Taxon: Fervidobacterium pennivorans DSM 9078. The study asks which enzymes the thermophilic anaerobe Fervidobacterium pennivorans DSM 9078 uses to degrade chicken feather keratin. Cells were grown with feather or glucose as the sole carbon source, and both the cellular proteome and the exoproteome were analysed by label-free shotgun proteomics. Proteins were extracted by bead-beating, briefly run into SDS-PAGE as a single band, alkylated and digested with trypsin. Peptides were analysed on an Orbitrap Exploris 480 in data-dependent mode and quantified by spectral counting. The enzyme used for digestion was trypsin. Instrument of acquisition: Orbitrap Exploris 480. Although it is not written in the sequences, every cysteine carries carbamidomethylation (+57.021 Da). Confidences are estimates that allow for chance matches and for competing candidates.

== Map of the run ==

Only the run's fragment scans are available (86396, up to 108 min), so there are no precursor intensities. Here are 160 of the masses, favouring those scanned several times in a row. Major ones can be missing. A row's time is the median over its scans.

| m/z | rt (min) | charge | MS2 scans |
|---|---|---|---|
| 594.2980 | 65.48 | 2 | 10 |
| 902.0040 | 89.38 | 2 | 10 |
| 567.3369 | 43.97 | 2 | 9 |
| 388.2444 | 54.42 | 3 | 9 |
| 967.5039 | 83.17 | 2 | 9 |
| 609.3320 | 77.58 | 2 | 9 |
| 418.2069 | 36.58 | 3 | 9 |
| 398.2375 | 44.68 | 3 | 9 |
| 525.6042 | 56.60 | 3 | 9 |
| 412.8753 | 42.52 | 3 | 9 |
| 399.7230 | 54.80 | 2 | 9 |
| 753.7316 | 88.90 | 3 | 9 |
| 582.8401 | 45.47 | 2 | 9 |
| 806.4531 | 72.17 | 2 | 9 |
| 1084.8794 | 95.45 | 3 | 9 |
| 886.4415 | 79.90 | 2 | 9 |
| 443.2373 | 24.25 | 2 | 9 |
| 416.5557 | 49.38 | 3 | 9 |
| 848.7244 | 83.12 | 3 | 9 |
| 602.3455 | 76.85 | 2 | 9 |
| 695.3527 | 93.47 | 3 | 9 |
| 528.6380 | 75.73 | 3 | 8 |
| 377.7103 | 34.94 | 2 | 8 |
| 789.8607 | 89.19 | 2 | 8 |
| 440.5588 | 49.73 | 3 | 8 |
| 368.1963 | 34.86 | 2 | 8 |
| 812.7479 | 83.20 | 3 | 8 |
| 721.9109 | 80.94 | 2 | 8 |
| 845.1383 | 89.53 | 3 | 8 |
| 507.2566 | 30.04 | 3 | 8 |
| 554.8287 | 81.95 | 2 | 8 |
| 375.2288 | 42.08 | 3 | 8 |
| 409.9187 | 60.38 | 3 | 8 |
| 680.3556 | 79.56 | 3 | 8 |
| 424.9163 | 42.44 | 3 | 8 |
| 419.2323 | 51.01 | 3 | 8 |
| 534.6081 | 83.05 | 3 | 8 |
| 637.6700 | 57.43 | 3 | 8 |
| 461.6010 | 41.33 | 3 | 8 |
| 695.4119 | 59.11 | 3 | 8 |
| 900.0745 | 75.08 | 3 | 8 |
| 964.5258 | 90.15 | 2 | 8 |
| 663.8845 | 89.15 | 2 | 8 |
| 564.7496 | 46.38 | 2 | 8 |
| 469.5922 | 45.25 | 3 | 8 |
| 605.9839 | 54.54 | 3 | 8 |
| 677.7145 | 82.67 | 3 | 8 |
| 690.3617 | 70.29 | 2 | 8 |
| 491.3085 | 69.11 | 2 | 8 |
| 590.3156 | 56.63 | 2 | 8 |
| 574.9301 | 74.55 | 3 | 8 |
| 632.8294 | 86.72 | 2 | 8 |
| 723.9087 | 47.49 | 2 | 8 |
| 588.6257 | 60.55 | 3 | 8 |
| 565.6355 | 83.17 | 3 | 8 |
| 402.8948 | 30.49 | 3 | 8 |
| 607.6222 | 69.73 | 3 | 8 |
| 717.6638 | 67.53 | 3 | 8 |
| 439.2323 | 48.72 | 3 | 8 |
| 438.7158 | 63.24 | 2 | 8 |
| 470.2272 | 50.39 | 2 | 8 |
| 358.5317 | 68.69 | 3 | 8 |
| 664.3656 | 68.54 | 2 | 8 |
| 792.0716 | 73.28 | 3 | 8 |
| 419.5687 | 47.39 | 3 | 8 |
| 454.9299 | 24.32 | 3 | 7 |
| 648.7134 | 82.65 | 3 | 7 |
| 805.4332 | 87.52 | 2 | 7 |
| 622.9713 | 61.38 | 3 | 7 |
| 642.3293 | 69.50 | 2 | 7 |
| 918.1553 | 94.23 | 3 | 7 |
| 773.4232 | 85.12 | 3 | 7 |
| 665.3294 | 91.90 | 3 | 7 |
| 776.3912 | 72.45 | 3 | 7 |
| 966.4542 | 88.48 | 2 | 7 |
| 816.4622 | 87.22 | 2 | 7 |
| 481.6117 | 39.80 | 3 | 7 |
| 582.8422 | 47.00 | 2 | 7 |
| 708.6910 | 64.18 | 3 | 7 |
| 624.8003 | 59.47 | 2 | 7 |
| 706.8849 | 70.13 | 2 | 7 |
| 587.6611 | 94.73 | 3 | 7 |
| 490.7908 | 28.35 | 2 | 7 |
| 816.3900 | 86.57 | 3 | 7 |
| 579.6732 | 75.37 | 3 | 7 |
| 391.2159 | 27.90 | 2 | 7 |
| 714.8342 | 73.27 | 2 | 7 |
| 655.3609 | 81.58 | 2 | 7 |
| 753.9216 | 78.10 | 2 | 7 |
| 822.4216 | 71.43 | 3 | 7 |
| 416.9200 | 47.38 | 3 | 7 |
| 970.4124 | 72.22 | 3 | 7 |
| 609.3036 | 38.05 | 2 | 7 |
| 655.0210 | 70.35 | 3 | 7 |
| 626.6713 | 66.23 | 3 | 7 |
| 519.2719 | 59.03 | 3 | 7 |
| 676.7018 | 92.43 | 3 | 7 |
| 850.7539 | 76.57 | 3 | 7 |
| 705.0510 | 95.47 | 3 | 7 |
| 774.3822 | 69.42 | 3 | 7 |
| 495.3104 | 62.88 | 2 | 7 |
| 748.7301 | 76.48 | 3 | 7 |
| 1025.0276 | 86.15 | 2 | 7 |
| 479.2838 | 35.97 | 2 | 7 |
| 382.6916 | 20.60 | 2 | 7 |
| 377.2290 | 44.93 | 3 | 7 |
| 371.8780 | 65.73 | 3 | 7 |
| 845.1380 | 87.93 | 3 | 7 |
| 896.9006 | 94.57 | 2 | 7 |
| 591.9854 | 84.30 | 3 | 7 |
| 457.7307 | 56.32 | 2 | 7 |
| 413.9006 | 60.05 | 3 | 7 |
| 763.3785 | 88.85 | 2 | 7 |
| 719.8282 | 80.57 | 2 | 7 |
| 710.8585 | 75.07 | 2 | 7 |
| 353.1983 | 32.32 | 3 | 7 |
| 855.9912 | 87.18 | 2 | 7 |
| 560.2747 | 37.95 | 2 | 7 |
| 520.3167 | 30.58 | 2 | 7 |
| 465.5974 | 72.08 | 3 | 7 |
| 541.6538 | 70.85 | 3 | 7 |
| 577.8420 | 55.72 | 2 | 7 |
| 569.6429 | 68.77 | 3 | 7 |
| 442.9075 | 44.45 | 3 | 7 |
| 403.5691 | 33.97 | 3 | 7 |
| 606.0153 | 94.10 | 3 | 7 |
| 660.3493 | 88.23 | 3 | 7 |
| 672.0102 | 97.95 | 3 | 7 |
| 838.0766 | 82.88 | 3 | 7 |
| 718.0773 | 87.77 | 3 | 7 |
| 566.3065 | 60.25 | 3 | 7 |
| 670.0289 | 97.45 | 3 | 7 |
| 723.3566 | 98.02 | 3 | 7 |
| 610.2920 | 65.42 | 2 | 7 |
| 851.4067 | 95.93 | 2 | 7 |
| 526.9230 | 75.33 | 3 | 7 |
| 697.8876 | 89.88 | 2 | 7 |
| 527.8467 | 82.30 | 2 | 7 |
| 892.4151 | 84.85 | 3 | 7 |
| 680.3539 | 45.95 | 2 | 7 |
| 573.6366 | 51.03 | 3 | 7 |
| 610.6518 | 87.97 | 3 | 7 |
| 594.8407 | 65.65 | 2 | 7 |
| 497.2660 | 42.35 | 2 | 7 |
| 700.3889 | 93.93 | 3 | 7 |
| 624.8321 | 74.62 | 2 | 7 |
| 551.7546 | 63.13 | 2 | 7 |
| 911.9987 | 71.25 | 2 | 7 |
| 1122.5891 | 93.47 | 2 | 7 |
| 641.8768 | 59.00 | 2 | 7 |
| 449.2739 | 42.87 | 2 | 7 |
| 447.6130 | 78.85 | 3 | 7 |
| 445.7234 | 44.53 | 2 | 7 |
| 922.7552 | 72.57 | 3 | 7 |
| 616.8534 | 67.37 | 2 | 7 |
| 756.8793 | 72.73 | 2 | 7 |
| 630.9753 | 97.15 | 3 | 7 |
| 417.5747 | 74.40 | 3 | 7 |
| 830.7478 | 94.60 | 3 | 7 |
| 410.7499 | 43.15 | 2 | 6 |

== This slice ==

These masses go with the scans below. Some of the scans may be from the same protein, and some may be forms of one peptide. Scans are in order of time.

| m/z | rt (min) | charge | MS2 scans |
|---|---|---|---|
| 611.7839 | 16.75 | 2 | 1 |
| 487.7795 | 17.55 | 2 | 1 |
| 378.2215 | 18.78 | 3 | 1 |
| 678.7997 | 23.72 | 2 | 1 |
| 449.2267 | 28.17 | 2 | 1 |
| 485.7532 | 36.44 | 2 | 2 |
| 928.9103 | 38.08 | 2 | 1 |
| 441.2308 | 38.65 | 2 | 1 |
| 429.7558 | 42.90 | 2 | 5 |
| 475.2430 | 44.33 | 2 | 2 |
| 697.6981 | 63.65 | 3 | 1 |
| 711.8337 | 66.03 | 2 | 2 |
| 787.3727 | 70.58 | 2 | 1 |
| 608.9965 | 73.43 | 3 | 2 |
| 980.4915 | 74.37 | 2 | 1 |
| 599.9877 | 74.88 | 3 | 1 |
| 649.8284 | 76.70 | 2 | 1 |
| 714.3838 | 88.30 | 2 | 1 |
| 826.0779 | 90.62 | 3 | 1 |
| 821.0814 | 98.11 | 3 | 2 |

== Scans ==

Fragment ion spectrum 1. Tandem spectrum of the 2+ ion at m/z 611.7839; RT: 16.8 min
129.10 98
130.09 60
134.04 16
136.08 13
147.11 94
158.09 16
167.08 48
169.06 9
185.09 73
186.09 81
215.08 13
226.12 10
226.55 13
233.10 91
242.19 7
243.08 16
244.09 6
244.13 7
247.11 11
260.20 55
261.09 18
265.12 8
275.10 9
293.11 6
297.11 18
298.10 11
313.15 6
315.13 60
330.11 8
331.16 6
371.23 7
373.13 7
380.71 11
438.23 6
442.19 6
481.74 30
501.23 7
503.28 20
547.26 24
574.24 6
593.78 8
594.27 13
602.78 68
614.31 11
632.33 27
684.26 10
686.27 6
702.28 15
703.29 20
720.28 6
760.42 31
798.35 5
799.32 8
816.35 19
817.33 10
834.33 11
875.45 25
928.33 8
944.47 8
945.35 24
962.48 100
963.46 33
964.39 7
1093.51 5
Annotated peaks: y1-H2O 129.10 | y1-NH3 130.09 | y1 147.11 | a2 233.10 | y2-H2O 242.19 | b2-H2O 243.08 | internal EN 244.09 | y2 260.20 | b2 261.09 | internal SDK-H2O 313.15 | b3-H2O 330.11 | internal SDK 331.16 | y3-H2O 371.23 | y6++ 380.71 | y7++ 438.23 | y8++ 481.74 | internal KENE 501.23 | y4 503.28 | y9++ 547.26 | parent-H2O++ 602.78 | y5-H2O 614.31 | y5 632.33 | b6-H2O 702.28 | b6 720.28 | y6 760.42 | b7 834.33 | y7 875.45 | y8-H2O 944.47 | y8 962.48
Suggested sequence: EMSDKENELK (confident, 99%)
Protein: DUF2225 domain-containing protein (Ferpe_2042, H9UEZ6)

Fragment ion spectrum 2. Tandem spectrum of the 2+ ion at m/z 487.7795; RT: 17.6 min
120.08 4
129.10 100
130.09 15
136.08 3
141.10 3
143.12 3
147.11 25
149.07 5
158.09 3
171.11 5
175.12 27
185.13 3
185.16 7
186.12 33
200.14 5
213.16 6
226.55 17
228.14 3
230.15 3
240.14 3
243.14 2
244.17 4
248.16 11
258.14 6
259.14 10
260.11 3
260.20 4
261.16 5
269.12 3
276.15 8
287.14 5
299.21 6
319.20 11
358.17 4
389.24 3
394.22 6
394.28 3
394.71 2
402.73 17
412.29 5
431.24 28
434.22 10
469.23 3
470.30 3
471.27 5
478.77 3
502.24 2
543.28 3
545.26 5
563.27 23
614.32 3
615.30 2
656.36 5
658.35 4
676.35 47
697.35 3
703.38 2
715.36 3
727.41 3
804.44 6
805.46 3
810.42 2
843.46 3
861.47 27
Annotated peaks: y1-H2O 129.10 | y1-NH3 130.09 | a2 143.12 | y1 147.11 | b2 171.11 | internal GK 186.12 | y2-H2O 230.15 | internal IE 243.14 | y2 248.16 | b3 299.21 | y3 319.20 | y7-NH3++ 394.22 | b4-H2O 394.28 | y7++ 402.73 | b4 412.29 | y8++ 431.24 | y4 434.22 | parent-H2O++ 478.77 | y5-H2O 545.26 | y5 563.27 | b6 656.36 | y6-H2O 658.35 | y6 676.35 | y7 804.44 | y8-H2O 843.46 | y8 861.47
Suggested sequence: LGKIEDATK (confident, 99%)
Protein: DUF2225 domain-containing protein (Ferpe_2042, H9UEZ6)

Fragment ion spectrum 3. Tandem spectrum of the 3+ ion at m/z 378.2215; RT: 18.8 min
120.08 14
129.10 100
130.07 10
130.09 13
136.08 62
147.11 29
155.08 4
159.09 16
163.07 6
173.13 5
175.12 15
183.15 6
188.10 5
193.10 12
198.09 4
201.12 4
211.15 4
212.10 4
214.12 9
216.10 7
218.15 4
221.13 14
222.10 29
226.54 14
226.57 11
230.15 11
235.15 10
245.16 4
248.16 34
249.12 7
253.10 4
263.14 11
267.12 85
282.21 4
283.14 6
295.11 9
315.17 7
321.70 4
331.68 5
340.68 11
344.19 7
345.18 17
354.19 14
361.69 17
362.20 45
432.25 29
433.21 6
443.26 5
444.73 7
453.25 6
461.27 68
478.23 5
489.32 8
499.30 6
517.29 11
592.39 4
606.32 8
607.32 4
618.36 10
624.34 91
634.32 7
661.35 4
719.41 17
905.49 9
Annotated peaks: y1-H2O 129.10 | y1-NH3 130.09 | y1 147.11 | immonium W 159.09 | b2-NH3 211.15 | y4++ 245.16 | y7-NH3++ 444.73 | y7++ 453.25 | y4 489.32 | y8++ 517.29 | y5 618.36 | y6 719.41 | y7 905.49
Suggested sequence: VKWTESVRK (fairly confident, 90%)
Protein: Endoglucanase (Ferpe_1841, H9UEE9)

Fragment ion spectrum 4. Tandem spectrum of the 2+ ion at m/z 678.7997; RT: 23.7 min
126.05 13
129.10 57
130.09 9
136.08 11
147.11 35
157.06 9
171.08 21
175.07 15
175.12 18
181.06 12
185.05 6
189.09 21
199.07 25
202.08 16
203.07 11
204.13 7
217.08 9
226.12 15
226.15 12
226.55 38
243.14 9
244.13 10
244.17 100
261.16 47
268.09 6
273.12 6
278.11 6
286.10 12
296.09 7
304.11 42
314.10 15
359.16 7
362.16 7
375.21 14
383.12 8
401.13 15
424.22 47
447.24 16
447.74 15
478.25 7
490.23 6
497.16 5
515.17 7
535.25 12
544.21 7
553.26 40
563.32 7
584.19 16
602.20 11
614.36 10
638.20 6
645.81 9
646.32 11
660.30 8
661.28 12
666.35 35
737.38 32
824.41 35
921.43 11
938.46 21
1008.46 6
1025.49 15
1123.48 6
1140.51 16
Annotated peaks: y1-H2O 129.10 | y1-NH3 130.09 | immonium Y 136.08 | y1 147.11 | internal SD-CO 175.07 | internal SD-H2O 185.05 | a2 189.09 | b2-H2O 199.07 | internal SN 202.08 | internal SD 203.07 | b2 217.08 | internal LE 243.14 | y2-NH3 244.13 | y2 261.16 | internal NSA 273.12 | internal YN 278.11 | a3 304.11 | b3-H2O 314.10 | b4-H2O 401.13 | y3 424.22 | b5-H2O 515.17 | y4-H2O 535.25 | y4 553.26 | b6-H2O 602.20 | y5 666.35 | y6 737.38 | y7 824.41 | y8-NH3 921.43 | y8 938.46 | y9-NH3 1008.46 | y9 1025.49 | y10-NH3 1123.48 | y10 1140.51
Suggested sequence: ESDSNSALEYNK (confident, 99%)
Protein: Endoglucanase (Ferpe_1841, H9UEE9)

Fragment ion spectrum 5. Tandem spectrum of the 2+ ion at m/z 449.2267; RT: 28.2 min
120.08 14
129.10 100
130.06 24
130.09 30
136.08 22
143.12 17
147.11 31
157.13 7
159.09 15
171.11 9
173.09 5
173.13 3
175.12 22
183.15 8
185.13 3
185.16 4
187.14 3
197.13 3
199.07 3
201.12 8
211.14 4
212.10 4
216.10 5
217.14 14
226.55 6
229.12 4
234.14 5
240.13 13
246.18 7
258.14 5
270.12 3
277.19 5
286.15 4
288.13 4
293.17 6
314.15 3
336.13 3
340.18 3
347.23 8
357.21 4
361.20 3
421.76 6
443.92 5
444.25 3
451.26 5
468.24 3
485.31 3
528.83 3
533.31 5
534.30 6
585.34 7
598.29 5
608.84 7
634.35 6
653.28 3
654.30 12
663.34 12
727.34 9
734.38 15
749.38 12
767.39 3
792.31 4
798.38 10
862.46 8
Annotated peaks: immonium Y 136.08 | a2 143.12 | b2 171.11 | y1 175.12 | y3 451.26 | y4-CH4SO 534.30 | y4 598.29 | y5-CH4SO 663.34 | y5 727.34 | y6-CH4SO 734.38 | y6 798.38
Suggested sequence: VAEM(ox)YLR (confident, 99%)
Protein: DUF2225 domain-containing protein (Ferpe_2042, H9UEZ6)

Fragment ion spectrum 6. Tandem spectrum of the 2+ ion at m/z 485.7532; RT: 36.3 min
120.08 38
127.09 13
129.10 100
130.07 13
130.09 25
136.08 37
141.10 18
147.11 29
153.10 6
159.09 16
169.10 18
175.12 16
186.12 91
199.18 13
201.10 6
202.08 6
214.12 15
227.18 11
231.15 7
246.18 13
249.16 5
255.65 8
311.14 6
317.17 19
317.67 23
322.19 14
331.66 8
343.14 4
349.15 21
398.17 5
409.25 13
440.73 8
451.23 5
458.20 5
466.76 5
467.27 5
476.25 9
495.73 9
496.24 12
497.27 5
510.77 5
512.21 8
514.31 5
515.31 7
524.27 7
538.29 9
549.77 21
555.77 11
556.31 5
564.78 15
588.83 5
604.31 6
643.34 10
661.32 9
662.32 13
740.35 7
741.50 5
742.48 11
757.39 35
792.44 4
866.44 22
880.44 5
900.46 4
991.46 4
Annotated peaks: immonium F 120.08 | y1-H2O 129.10 | y1-NH3 130.09 | immonium Y 136.08 | y1 147.11 | a2 186.12 | b2 214.12 | y2 246.18 | b3-NH3 311.14 | internal NSF 349.15 | b4-NH3 398.17 | y3 409.25 | internal NSFY 512.21 | y5 643.34 | y6 757.39
Suggested sequence: NVNSFYVK (confident, 99%)
Protein: DUF2225 domain-containing protein (Ferpe_2042, H9UEZ6)

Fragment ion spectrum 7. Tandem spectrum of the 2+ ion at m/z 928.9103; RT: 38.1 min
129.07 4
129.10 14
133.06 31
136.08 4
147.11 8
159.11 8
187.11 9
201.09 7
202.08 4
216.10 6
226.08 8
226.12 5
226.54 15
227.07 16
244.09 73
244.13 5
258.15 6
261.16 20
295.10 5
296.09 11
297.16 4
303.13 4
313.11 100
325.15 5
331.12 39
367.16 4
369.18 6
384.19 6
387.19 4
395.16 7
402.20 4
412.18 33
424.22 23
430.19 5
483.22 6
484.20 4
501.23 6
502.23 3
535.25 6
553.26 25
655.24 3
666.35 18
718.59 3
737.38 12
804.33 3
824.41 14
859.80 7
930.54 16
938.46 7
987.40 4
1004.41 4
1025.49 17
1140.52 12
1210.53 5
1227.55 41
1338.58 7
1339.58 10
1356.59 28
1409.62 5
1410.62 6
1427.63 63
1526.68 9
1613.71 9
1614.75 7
Relative to scan 4, this peptide measures about 500.22 Da heavier. The peaks in common include scan 4's y3, y4, y5, y6, y7, y8, y9 and y10.
Annotated peaks: y1-H2O 129.10 | immonium Y 136.08 | y1 147.11 | internal SV-CO 159.11 | internal SV 187.11 | internal AE 201.09 | internal SN 202.08 | a2 216.10 | b2-H2O 226.08 | b2-NH3 227.07 | b2 244.09 | y2-NH3 244.13 | internal SVA 258.15 | y2 261.16 | a3 303.13 | b3-H2O 313.11 | b3 331.12 | internal SVAE 387.19 | a4 402.20 | b4-H2O 412.18 | y3 424.22 | b4 430.19 | b5-H2O 483.22 | b5-NH3 484.20 | b5 501.23 | y4-H2O 535.25 | y4 553.26 | y5 666.35 | y6 737.38 | y7 824.41 | y8 938.46 | y9 1025.49 | y10 1140.52 | y11-NH3 1210.53 | y11 1227.55 | y12-H2O 1338.58 | y12-NH3 1339.58 | y12 1356.59 | y13-H2O 1409.62 | y13-H2O isotope 1410.62 | y13 1427.63
Suggested sequence: DQSVAESDSNSALEYNK (confident, 99%)
Protein: Endoglucanase (Ferpe_1841, H9UEE9)

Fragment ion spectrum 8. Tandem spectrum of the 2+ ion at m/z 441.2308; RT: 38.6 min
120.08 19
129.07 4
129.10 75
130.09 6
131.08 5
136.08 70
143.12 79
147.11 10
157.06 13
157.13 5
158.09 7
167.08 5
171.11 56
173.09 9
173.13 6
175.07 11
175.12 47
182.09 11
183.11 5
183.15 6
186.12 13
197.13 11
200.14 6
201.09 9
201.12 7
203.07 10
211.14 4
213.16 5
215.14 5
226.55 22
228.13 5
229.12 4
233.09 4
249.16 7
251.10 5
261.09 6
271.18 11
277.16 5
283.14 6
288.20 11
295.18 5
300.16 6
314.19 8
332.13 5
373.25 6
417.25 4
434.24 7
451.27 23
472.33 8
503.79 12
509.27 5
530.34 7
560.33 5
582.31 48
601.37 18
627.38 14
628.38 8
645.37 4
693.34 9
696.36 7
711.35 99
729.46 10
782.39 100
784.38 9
Compared with scan 5, this peptide measures about 15.99 Da lighter. Shared peaks include that scan's b2, y1 and y3. Moved by the same mass: scan 5's y4 to 582.31, y5 to 711.35, y6 to 782.39.
Annotated peaks: immonium Y 136.08 | a2 143.12 | y1-NH3 158.09 | b2 171.11 | internal AE-CO 173.09 | y1 175.12 | internal AE 201.09 | internal EM-CO 233.09 | internal YL-CO 249.16 | internal EM 261.09 | y2-NH3 271.18 | internal YL 277.16 | y4-NH3++ 283.14 | y2 288.20 | b3 300.16 | internal AEM 332.13 | y3-NH3 434.24 | y3 451.27 | y4 582.31 | y5-H2O 693.34 | y5 711.35 | y6 782.39
Suggested sequence: VAEMYLR (confident, 99%)
Protein: DUF2225 domain-containing protein (Ferpe_2042, H9UEZ6)
Probably co-isolated: SDLGGYKEVVVR [z=3] - b2 203.07 | y3 373.25 | y4 472.33 | y5 601.37 | y6 729.46

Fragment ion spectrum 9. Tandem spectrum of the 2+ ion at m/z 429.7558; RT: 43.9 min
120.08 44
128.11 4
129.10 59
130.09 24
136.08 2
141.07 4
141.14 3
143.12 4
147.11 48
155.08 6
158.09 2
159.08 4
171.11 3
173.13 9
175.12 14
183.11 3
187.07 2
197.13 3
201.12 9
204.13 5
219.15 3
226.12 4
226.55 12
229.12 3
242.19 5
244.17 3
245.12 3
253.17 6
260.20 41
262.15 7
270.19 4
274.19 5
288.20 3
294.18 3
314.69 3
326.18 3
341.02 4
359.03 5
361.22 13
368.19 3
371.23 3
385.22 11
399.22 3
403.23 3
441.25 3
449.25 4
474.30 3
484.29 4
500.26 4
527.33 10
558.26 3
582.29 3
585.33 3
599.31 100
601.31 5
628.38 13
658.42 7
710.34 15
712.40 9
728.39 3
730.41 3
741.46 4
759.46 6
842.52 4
Annotated peaks: none made
Suggested sequence: unassigned

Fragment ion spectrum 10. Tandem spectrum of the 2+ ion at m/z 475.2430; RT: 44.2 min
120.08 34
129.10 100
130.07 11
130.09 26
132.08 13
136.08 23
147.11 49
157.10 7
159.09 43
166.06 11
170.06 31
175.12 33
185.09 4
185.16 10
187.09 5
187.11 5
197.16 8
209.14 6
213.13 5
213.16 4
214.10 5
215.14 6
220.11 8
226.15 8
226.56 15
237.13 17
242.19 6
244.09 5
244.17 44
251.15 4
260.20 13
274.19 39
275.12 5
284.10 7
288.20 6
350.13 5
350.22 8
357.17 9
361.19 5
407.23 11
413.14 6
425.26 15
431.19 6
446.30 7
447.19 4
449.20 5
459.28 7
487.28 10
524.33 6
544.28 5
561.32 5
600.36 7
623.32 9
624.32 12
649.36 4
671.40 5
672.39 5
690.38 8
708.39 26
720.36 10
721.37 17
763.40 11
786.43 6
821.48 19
Annotated peaks: y1-H2O 129.10 | y1-NH3 130.09 | immonium Y 136.08 | y1 147.11 | immonium W 159.09 | y2-H2O 226.15 | y2 244.17 | b2-NH3 284.10 | internal NEL 357.17 | y3 407.23 | b3-NH3 413.14 | y5 649.36 | y6 763.40
Suggested sequence: WNELYPK (confident, 99%)
Protein: Endoglucanase (Ferpe_1841, H9UEE9)
Probably co-isolated: KLFDSVIK [z=2] - b2 242.19 | y2 260.20 | y4 446.30 | y5 561.32 | b6 690.38 | y6 708.39 | y7 821.48

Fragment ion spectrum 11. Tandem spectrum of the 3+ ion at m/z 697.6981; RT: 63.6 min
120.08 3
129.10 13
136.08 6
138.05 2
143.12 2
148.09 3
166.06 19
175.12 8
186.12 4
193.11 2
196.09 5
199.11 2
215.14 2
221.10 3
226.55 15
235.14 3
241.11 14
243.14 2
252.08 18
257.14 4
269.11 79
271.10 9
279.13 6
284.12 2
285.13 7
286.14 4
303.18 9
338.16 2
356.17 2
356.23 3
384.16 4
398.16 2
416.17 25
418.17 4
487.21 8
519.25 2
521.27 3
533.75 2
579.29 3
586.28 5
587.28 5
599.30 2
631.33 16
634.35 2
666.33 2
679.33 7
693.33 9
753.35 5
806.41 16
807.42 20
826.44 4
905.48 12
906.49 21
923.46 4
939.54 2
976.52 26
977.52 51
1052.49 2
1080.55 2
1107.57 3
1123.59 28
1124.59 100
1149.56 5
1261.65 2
Annotated peaks: immonium F 120.08 | y1 175.12 | b3 356.23 | y4 519.25 | y5 666.33 | y6 753.35 | b7 826.44 | y8 923.46 | b8 939.54 | y9 1052.49 | y10 1149.56
Suggested sequence: KVQNEINIPEGISFSQER at M+3 (fairly confident, 90%)
Protein: DUF2225 domain-containing protein (Ferpe_2042, H9UEZ6)

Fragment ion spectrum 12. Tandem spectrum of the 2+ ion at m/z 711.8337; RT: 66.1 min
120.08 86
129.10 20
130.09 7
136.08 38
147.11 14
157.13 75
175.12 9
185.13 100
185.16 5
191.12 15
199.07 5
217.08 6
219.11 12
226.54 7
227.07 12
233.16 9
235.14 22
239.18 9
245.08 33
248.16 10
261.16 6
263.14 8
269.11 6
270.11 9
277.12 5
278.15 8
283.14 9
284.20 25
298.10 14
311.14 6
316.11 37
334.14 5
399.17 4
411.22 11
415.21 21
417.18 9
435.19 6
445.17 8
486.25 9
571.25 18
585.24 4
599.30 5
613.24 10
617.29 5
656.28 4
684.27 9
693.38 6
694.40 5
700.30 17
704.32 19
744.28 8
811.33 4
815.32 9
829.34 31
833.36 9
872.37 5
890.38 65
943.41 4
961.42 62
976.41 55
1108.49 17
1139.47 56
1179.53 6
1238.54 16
Annotated peaks: immonium F 120.08 | y1-H2O 129.10 | y1-NH3 130.09 | immonium Y 136.08 | y1 147.11 | a2 157.13 | b2 185.13 | internal VY-CO 235.14 | y2 248.16 | internal VY 263.14 | internal FE 277.12 | internal YF-CO 283.14 | b3 284.20 | internal YF 311.14 | y3 411.22 | y4 571.25 | y5 700.30 | y6-H2O 811.33 | y6 829.34 | y7 976.41 | y8 1139.47 | y9 1238.54
Suggested sequence: ALVYFEECYTK (confident, 99%)
Protein: DUF2225 domain-containing protein (Ferpe_2042, H9UEZ6)

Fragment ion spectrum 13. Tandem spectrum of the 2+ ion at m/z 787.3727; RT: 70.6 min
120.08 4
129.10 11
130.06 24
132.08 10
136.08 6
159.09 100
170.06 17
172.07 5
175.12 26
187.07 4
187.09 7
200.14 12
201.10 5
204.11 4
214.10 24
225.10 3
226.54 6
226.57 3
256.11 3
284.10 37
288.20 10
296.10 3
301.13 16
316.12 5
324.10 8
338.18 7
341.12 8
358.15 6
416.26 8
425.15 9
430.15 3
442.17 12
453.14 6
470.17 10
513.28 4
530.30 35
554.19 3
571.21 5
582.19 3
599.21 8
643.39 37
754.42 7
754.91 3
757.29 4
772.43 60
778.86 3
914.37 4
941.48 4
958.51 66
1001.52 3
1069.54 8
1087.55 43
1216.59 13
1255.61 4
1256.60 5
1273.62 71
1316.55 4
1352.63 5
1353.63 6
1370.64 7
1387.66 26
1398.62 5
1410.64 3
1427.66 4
Annotated peaks: immonium W 159.09 | internal NG 172.07 | y1 175.12 | b2-NH3 284.10 | y2 288.20 | b2 301.13 | b3-NH3 341.12 | b3 358.15 | y3 416.26 | internal NGEE 430.15 | b4-NH3 470.17 | y4-NH3 513.28 | y4 530.30 | b5-NH3 599.21 | y5 643.39 | y6-H2O 754.42 | y6 772.43 | parent-NH3++ 778.86 | y7-NH3 941.48 | y7 958.51 | y8-H2O 1069.54 | y8 1087.55 | y9 1216.59 | y10-H2O 1255.61 | y10-NH3 1256.60 | y10 1273.62 | y11-NH3 1370.64 | y11 1387.66
Suggested sequence: WNGEEWEINQIR (confident, 99%)
Protein: Endoglucanase (Ferpe_1841, H9UEE9)

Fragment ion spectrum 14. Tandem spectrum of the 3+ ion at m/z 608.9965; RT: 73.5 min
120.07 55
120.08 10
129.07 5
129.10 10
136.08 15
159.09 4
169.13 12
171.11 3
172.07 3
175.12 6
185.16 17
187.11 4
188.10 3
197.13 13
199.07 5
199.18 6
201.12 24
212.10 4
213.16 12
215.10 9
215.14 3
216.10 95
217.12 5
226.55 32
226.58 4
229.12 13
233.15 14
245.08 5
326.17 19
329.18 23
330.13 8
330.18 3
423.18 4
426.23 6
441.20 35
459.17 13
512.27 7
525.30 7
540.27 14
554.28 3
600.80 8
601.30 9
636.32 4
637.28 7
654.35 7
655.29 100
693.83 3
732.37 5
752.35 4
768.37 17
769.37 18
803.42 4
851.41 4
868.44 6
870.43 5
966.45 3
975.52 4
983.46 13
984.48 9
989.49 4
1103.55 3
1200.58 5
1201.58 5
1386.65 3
Annotated peaks: immonium Y 136.08 | immonium W 159.09 | y1 175.12 | a2 185.16 | b2 213.16 | y10++ 600.80 | y10++ isotope 601.30 | y11++ 636.32 | y12++ 693.83 | y6 732.37 | y7 803.42 | y8 989.49 | y9 1103.55 | y10 1200.58 | y10 isotope 1201.58 | y12 1386.65
Suggested sequence: IVIIDAPNWAHYSAVR (fairly confident, 90%)
Protein: Endoglucanase (Ferpe_1841, H9UEE9)

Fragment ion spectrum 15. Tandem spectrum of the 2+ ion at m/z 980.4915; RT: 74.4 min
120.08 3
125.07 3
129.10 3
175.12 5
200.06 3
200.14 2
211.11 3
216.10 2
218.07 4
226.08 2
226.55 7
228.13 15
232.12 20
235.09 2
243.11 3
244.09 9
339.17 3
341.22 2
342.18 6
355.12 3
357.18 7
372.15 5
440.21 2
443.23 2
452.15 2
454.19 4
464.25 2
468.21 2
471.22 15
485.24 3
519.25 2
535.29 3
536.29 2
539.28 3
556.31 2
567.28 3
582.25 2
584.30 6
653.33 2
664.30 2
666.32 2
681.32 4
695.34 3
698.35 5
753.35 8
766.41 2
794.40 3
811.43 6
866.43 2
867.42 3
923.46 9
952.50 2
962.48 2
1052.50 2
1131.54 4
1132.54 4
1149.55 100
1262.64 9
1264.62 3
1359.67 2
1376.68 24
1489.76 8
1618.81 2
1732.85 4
Annotated peaks: immonium F 120.08 | y1 175.12 | a2 200.14 | b2-NH3 211.11 | internal SQ 216.10 | internal NE-H2O 226.08 | b2 228.13 | internal QN 243.11 | internal NE 244.09 | internal NEI-H2O 339.17 | internal INI 341.22 | b3 342.18 | internal NEI 357.18 | internal QNE 372.15 | a4 443.23 | b4-NH3 454.19 | b4 471.22 | internal QNEI 485.24 | y4 519.25 | a5 556.31 | b5-NH3 567.28 | b5 584.30 | y5 666.32 | b6-NH3 681.32 | b6 698.35 | y6 753.35 | b7-NH3 794.40 | b7 811.43 | y7 866.43 | y8 923.46 | y9 1052.50 | y10-H2O 1131.54 | y10-H2O isotope 1132.54 | y10 1149.55 | y11 1262.64 | y12 1376.68 | y13 1489.76 | y14 1618.81 | y15 1732.85
Suggested sequence: VQNEINIPEGISFSQER (confident, 99%)
Protein: DUF2225 domain-containing protein (Ferpe_2042, H9UEZ6)

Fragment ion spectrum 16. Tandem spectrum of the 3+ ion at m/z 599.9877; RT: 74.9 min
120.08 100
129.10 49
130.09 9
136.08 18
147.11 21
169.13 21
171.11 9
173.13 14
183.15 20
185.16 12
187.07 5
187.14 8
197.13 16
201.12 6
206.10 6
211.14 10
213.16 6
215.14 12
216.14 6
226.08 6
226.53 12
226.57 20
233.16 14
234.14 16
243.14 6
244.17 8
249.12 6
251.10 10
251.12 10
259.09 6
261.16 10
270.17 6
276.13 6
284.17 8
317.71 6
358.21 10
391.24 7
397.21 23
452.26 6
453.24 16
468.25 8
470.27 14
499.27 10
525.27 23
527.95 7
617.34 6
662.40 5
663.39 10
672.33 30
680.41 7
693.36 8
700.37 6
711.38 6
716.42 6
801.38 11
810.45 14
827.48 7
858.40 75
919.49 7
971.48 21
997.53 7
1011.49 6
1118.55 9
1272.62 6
Annotated peaks: immonium F 120.08 | y1-H2O 129.10 | y1-NH3 130.09 | immonium Y 136.08 | y1 147.11 | internal VP-CO 169.13 | internal LG 171.11 | internal PI-CO 183.15 | internal GE 187.07 | internal VP 197.13 | internal PI 211.14 | y2-H2O 216.14 | b2-NH3 226.08 | y2 234.14 | internal YS 251.10 | internal FGA 276.13 | b5++ 284.17 | internal PIF 358.21 | y3 397.21 | b4-H2O 452.26 | b4-NH3 453.24 | b4 470.27 | y5 525.27 | b6-H2O 662.40 | b6-NH3 663.39 | y6 672.33 | b6 680.41 | y7 801.38 | b7-NH3 810.45 | b7 827.48 | y8 858.40 | y9 971.48 | y10 1118.55
Suggested sequence: QNKVPIFLGEFGAYSK (confident, 99%)
Protein: Endoglucanase (Ferpe_1841, H9UEE9)

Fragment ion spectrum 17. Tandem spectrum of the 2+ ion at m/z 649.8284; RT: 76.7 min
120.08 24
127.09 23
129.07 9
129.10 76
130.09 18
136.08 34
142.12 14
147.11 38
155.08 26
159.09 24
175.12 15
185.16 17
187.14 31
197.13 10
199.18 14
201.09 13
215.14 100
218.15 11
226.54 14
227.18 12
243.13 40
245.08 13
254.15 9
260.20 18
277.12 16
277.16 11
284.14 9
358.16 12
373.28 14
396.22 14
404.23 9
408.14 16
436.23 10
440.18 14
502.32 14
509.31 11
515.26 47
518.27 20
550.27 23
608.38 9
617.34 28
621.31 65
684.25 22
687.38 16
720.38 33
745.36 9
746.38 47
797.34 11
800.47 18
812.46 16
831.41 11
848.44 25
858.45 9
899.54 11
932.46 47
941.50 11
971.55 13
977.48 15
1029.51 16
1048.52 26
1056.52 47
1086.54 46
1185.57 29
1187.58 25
Annotated peaks: immonium F 120.08 | y1-H2O 129.10 | y1-NH3 130.09 | immonium Y 136.08 | y1 147.11 | a2 215.14 | b2 243.13 | y2 260.20 | b3 358.16 | y3 373.28 | internal DEY 408.14 | internal EYF 440.18 | y4 502.32 | b6 797.34 | y6 812.46 | y7 941.50 | y8 1056.52 | y9 1185.57
Suggested sequence: IEDEYFEIIK (confident, 99%)
Protein: Endoglucanase (Ferpe_1841, H9UEE9)
Probably co-isolated: KYPGIQLVAEQVANFNR [z=3] - y1 175.12 | y3 436.23 | y4 550.27 | y5 621.31 | b6 687.38 | y6 720.38 | b7 800.47 | y7 848.44 | y8 977.48 | y9 1048.52

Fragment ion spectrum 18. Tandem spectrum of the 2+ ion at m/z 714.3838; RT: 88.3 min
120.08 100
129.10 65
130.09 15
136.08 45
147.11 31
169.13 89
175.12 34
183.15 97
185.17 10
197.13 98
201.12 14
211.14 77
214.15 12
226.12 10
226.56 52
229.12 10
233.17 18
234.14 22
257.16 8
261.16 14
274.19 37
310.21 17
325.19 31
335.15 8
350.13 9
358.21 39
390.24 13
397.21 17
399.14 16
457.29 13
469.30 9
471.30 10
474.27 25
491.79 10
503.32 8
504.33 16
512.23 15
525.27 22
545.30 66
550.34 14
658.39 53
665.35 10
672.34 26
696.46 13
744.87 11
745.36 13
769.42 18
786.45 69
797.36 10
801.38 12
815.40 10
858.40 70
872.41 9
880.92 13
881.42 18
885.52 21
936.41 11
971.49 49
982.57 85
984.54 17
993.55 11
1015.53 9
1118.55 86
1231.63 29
Relative to scan 16, this peptide measures about 370.19 Da lighter. The peaks in common include that scan's y2, y3, y5, y6, y7, y8, y9 and y10. Moved by the same mass: that scan's b6 to 310.21 (b3 here).
Annotated peaks: immonium F 120.08 | y1-H2O 129.10 | y1-NH3 130.09 | immonium Y 136.08 | y1 147.11 | a2 169.13 | b2 197.13 | y2 234.14 | b3 310.21 | internal PIF 358.21 | y3 397.21 | internal PIFL 471.30 | y5 525.27 | y6 672.34 | y7 801.38 | y8 858.40 | y9 971.49 | y10 1118.55 | y11 1231.63
Suggested sequence: VPIFLGEFGAYSK (confident, 99%)
Protein: Endoglucanase (Ferpe_1841, H9UEE9)

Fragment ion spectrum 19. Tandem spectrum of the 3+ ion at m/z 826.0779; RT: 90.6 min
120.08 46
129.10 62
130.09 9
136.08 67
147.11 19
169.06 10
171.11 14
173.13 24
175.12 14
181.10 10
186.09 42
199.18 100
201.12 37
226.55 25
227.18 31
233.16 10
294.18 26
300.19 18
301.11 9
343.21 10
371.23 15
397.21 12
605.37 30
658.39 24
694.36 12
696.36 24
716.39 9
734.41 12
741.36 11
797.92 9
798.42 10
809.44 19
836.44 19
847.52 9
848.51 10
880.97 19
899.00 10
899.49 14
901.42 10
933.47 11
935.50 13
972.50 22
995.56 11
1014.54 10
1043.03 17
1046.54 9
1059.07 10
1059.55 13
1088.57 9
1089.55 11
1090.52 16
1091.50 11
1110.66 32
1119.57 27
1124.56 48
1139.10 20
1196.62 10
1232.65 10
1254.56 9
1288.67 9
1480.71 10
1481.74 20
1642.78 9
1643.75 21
Annotated peaks: immonium F 120.08 | y1-H2O 129.10 | y1-NH3 130.09 | immonium Y 136.08 | y1 147.11 | b2-NH3 169.06 | b2 186.09 | y3 397.21 | y6 696.36 | y7 809.44 | b8 901.42 | y8 972.50 | y9 1119.57 | y10 1232.65
Suggested sequence: ANLDTEKEPM(ox)VLFYLGEISYK (confident, 99%)
Protein: DUF2225 domain-containing protein (Ferpe_2042, H9UEZ6)

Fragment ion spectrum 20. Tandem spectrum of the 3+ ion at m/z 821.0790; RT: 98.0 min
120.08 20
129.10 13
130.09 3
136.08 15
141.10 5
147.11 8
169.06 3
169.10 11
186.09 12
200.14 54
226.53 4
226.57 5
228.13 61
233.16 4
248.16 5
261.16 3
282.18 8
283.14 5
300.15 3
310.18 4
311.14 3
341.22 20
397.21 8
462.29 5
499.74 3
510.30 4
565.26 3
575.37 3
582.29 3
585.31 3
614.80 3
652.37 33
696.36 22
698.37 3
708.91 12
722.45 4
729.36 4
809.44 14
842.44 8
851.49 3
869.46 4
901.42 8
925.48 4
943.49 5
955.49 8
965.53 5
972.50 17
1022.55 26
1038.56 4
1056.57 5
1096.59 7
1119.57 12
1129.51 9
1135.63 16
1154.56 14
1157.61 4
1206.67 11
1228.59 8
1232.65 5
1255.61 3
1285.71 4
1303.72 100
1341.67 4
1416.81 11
Annotated peaks: immonium F 120.08 | y1-H2O 129.10 | y1-NH3 130.09 | immonium Y 136.08 | y1 147.11 | b2-NH3 169.06 | b2 186.09 | internal LGE 300.15 | y2 310.18 | y3 397.21 | b9++ 499.74 | y4 510.30 | b10++ 565.26 | b11++ 614.80 | y6 696.36 | y7 809.44 | b8 901.42 | y8 972.50 | y9 1119.57 | b10 1129.51 | b11 1228.59 | y10 1232.65 | b12 1341.67
Suggested sequence: ANLDTEKEPMVLFYLGEISYK at M+1 (fairly confident, 90%)
Protein: DUF2225 domain-containing protein (Ferpe_2042, H9UEZ6)

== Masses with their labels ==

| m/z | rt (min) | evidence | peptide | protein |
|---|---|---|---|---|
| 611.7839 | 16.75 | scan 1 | EMSDKENELK | DUF2225 domain-containing protein (H9UEZ6) |
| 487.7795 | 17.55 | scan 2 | LGKIEDATK | DUF2225 domain-containing protein (H9UEZ6) |
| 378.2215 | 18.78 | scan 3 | VKWTESVRK | Endoglucanase (H9UEE9) |
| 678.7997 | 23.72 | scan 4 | ESDSNSALEYNK | Endoglucanase (H9UEE9) |
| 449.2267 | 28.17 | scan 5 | VAEM(ox)YLR | DUF2225 domain-containing protein (H9UEZ6) |
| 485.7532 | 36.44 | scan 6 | NVNSFYVK | DUF2225 domain-containing protein (H9UEZ6) |
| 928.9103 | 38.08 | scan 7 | DQSVAESDSNSALEYNK | Endoglucanase (H9UEE9) |
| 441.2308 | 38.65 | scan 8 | VAEMYLR | DUF2225 domain-containing protein (H9UEZ6) |
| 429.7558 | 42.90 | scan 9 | unknown | - |
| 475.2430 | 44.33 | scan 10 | WNELYPK | Endoglucanase (H9UEE9) |
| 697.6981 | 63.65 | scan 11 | KVQNEINIPEGISFSQER at M+3 | DUF2225 domain-containing protein (H9UEZ6) |
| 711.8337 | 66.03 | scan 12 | ALVYFEECYTK | DUF2225 domain-containing protein (H9UEZ6) |
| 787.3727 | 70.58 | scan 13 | WNGEEWEINQIR | Endoglucanase (H9UEE9) |
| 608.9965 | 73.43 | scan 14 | IVIIDAPNWAHYSAVR | Endoglucanase (H9UEE9) |
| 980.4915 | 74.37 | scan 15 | VQNEINIPEGISFSQER | DUF2225 domain-containing protein (H9UEZ6) |
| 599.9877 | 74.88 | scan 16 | QNKVPIFLGEFGAYSK | Endoglucanase (H9UEE9) |
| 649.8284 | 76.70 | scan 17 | IEDEYFEIIK | Endoglucanase (H9UEE9) |
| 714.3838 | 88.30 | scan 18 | VPIFLGEFGAYSK | Endoglucanase (H9UEE9) |
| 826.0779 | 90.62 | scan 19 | ANLDTEKEPM(ox)VLFYLGEISYK | DUF2225 domain-containing protein (H9UEZ6) |
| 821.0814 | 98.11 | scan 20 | ANLDTEKEPMVLFYLGEISYK at M+1 | DUF2225 domain-containing protein (H9UEZ6) |

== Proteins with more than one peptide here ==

- Scans 1, 2, 5, 6, 8, 11, 12, 15, 19 and 20: 8 peptides of DUF2225 domain-containing protein (Ferpe_2042, H9UEZ6). These scans cover residues 83-100, 125-131, 138-147, 152-192 and 203-210 of its 224 residues.
- Scans 3, 4, 7, 10, 13, 14, 16, 17 and 18: 9 peptides of Endoglucanase (Ferpe_1841, H9UEE9). These scans cover residues 39-55, 79-88, 191-197, 210-225, 265-276, 288-303 and 310-318 of its 360 residues.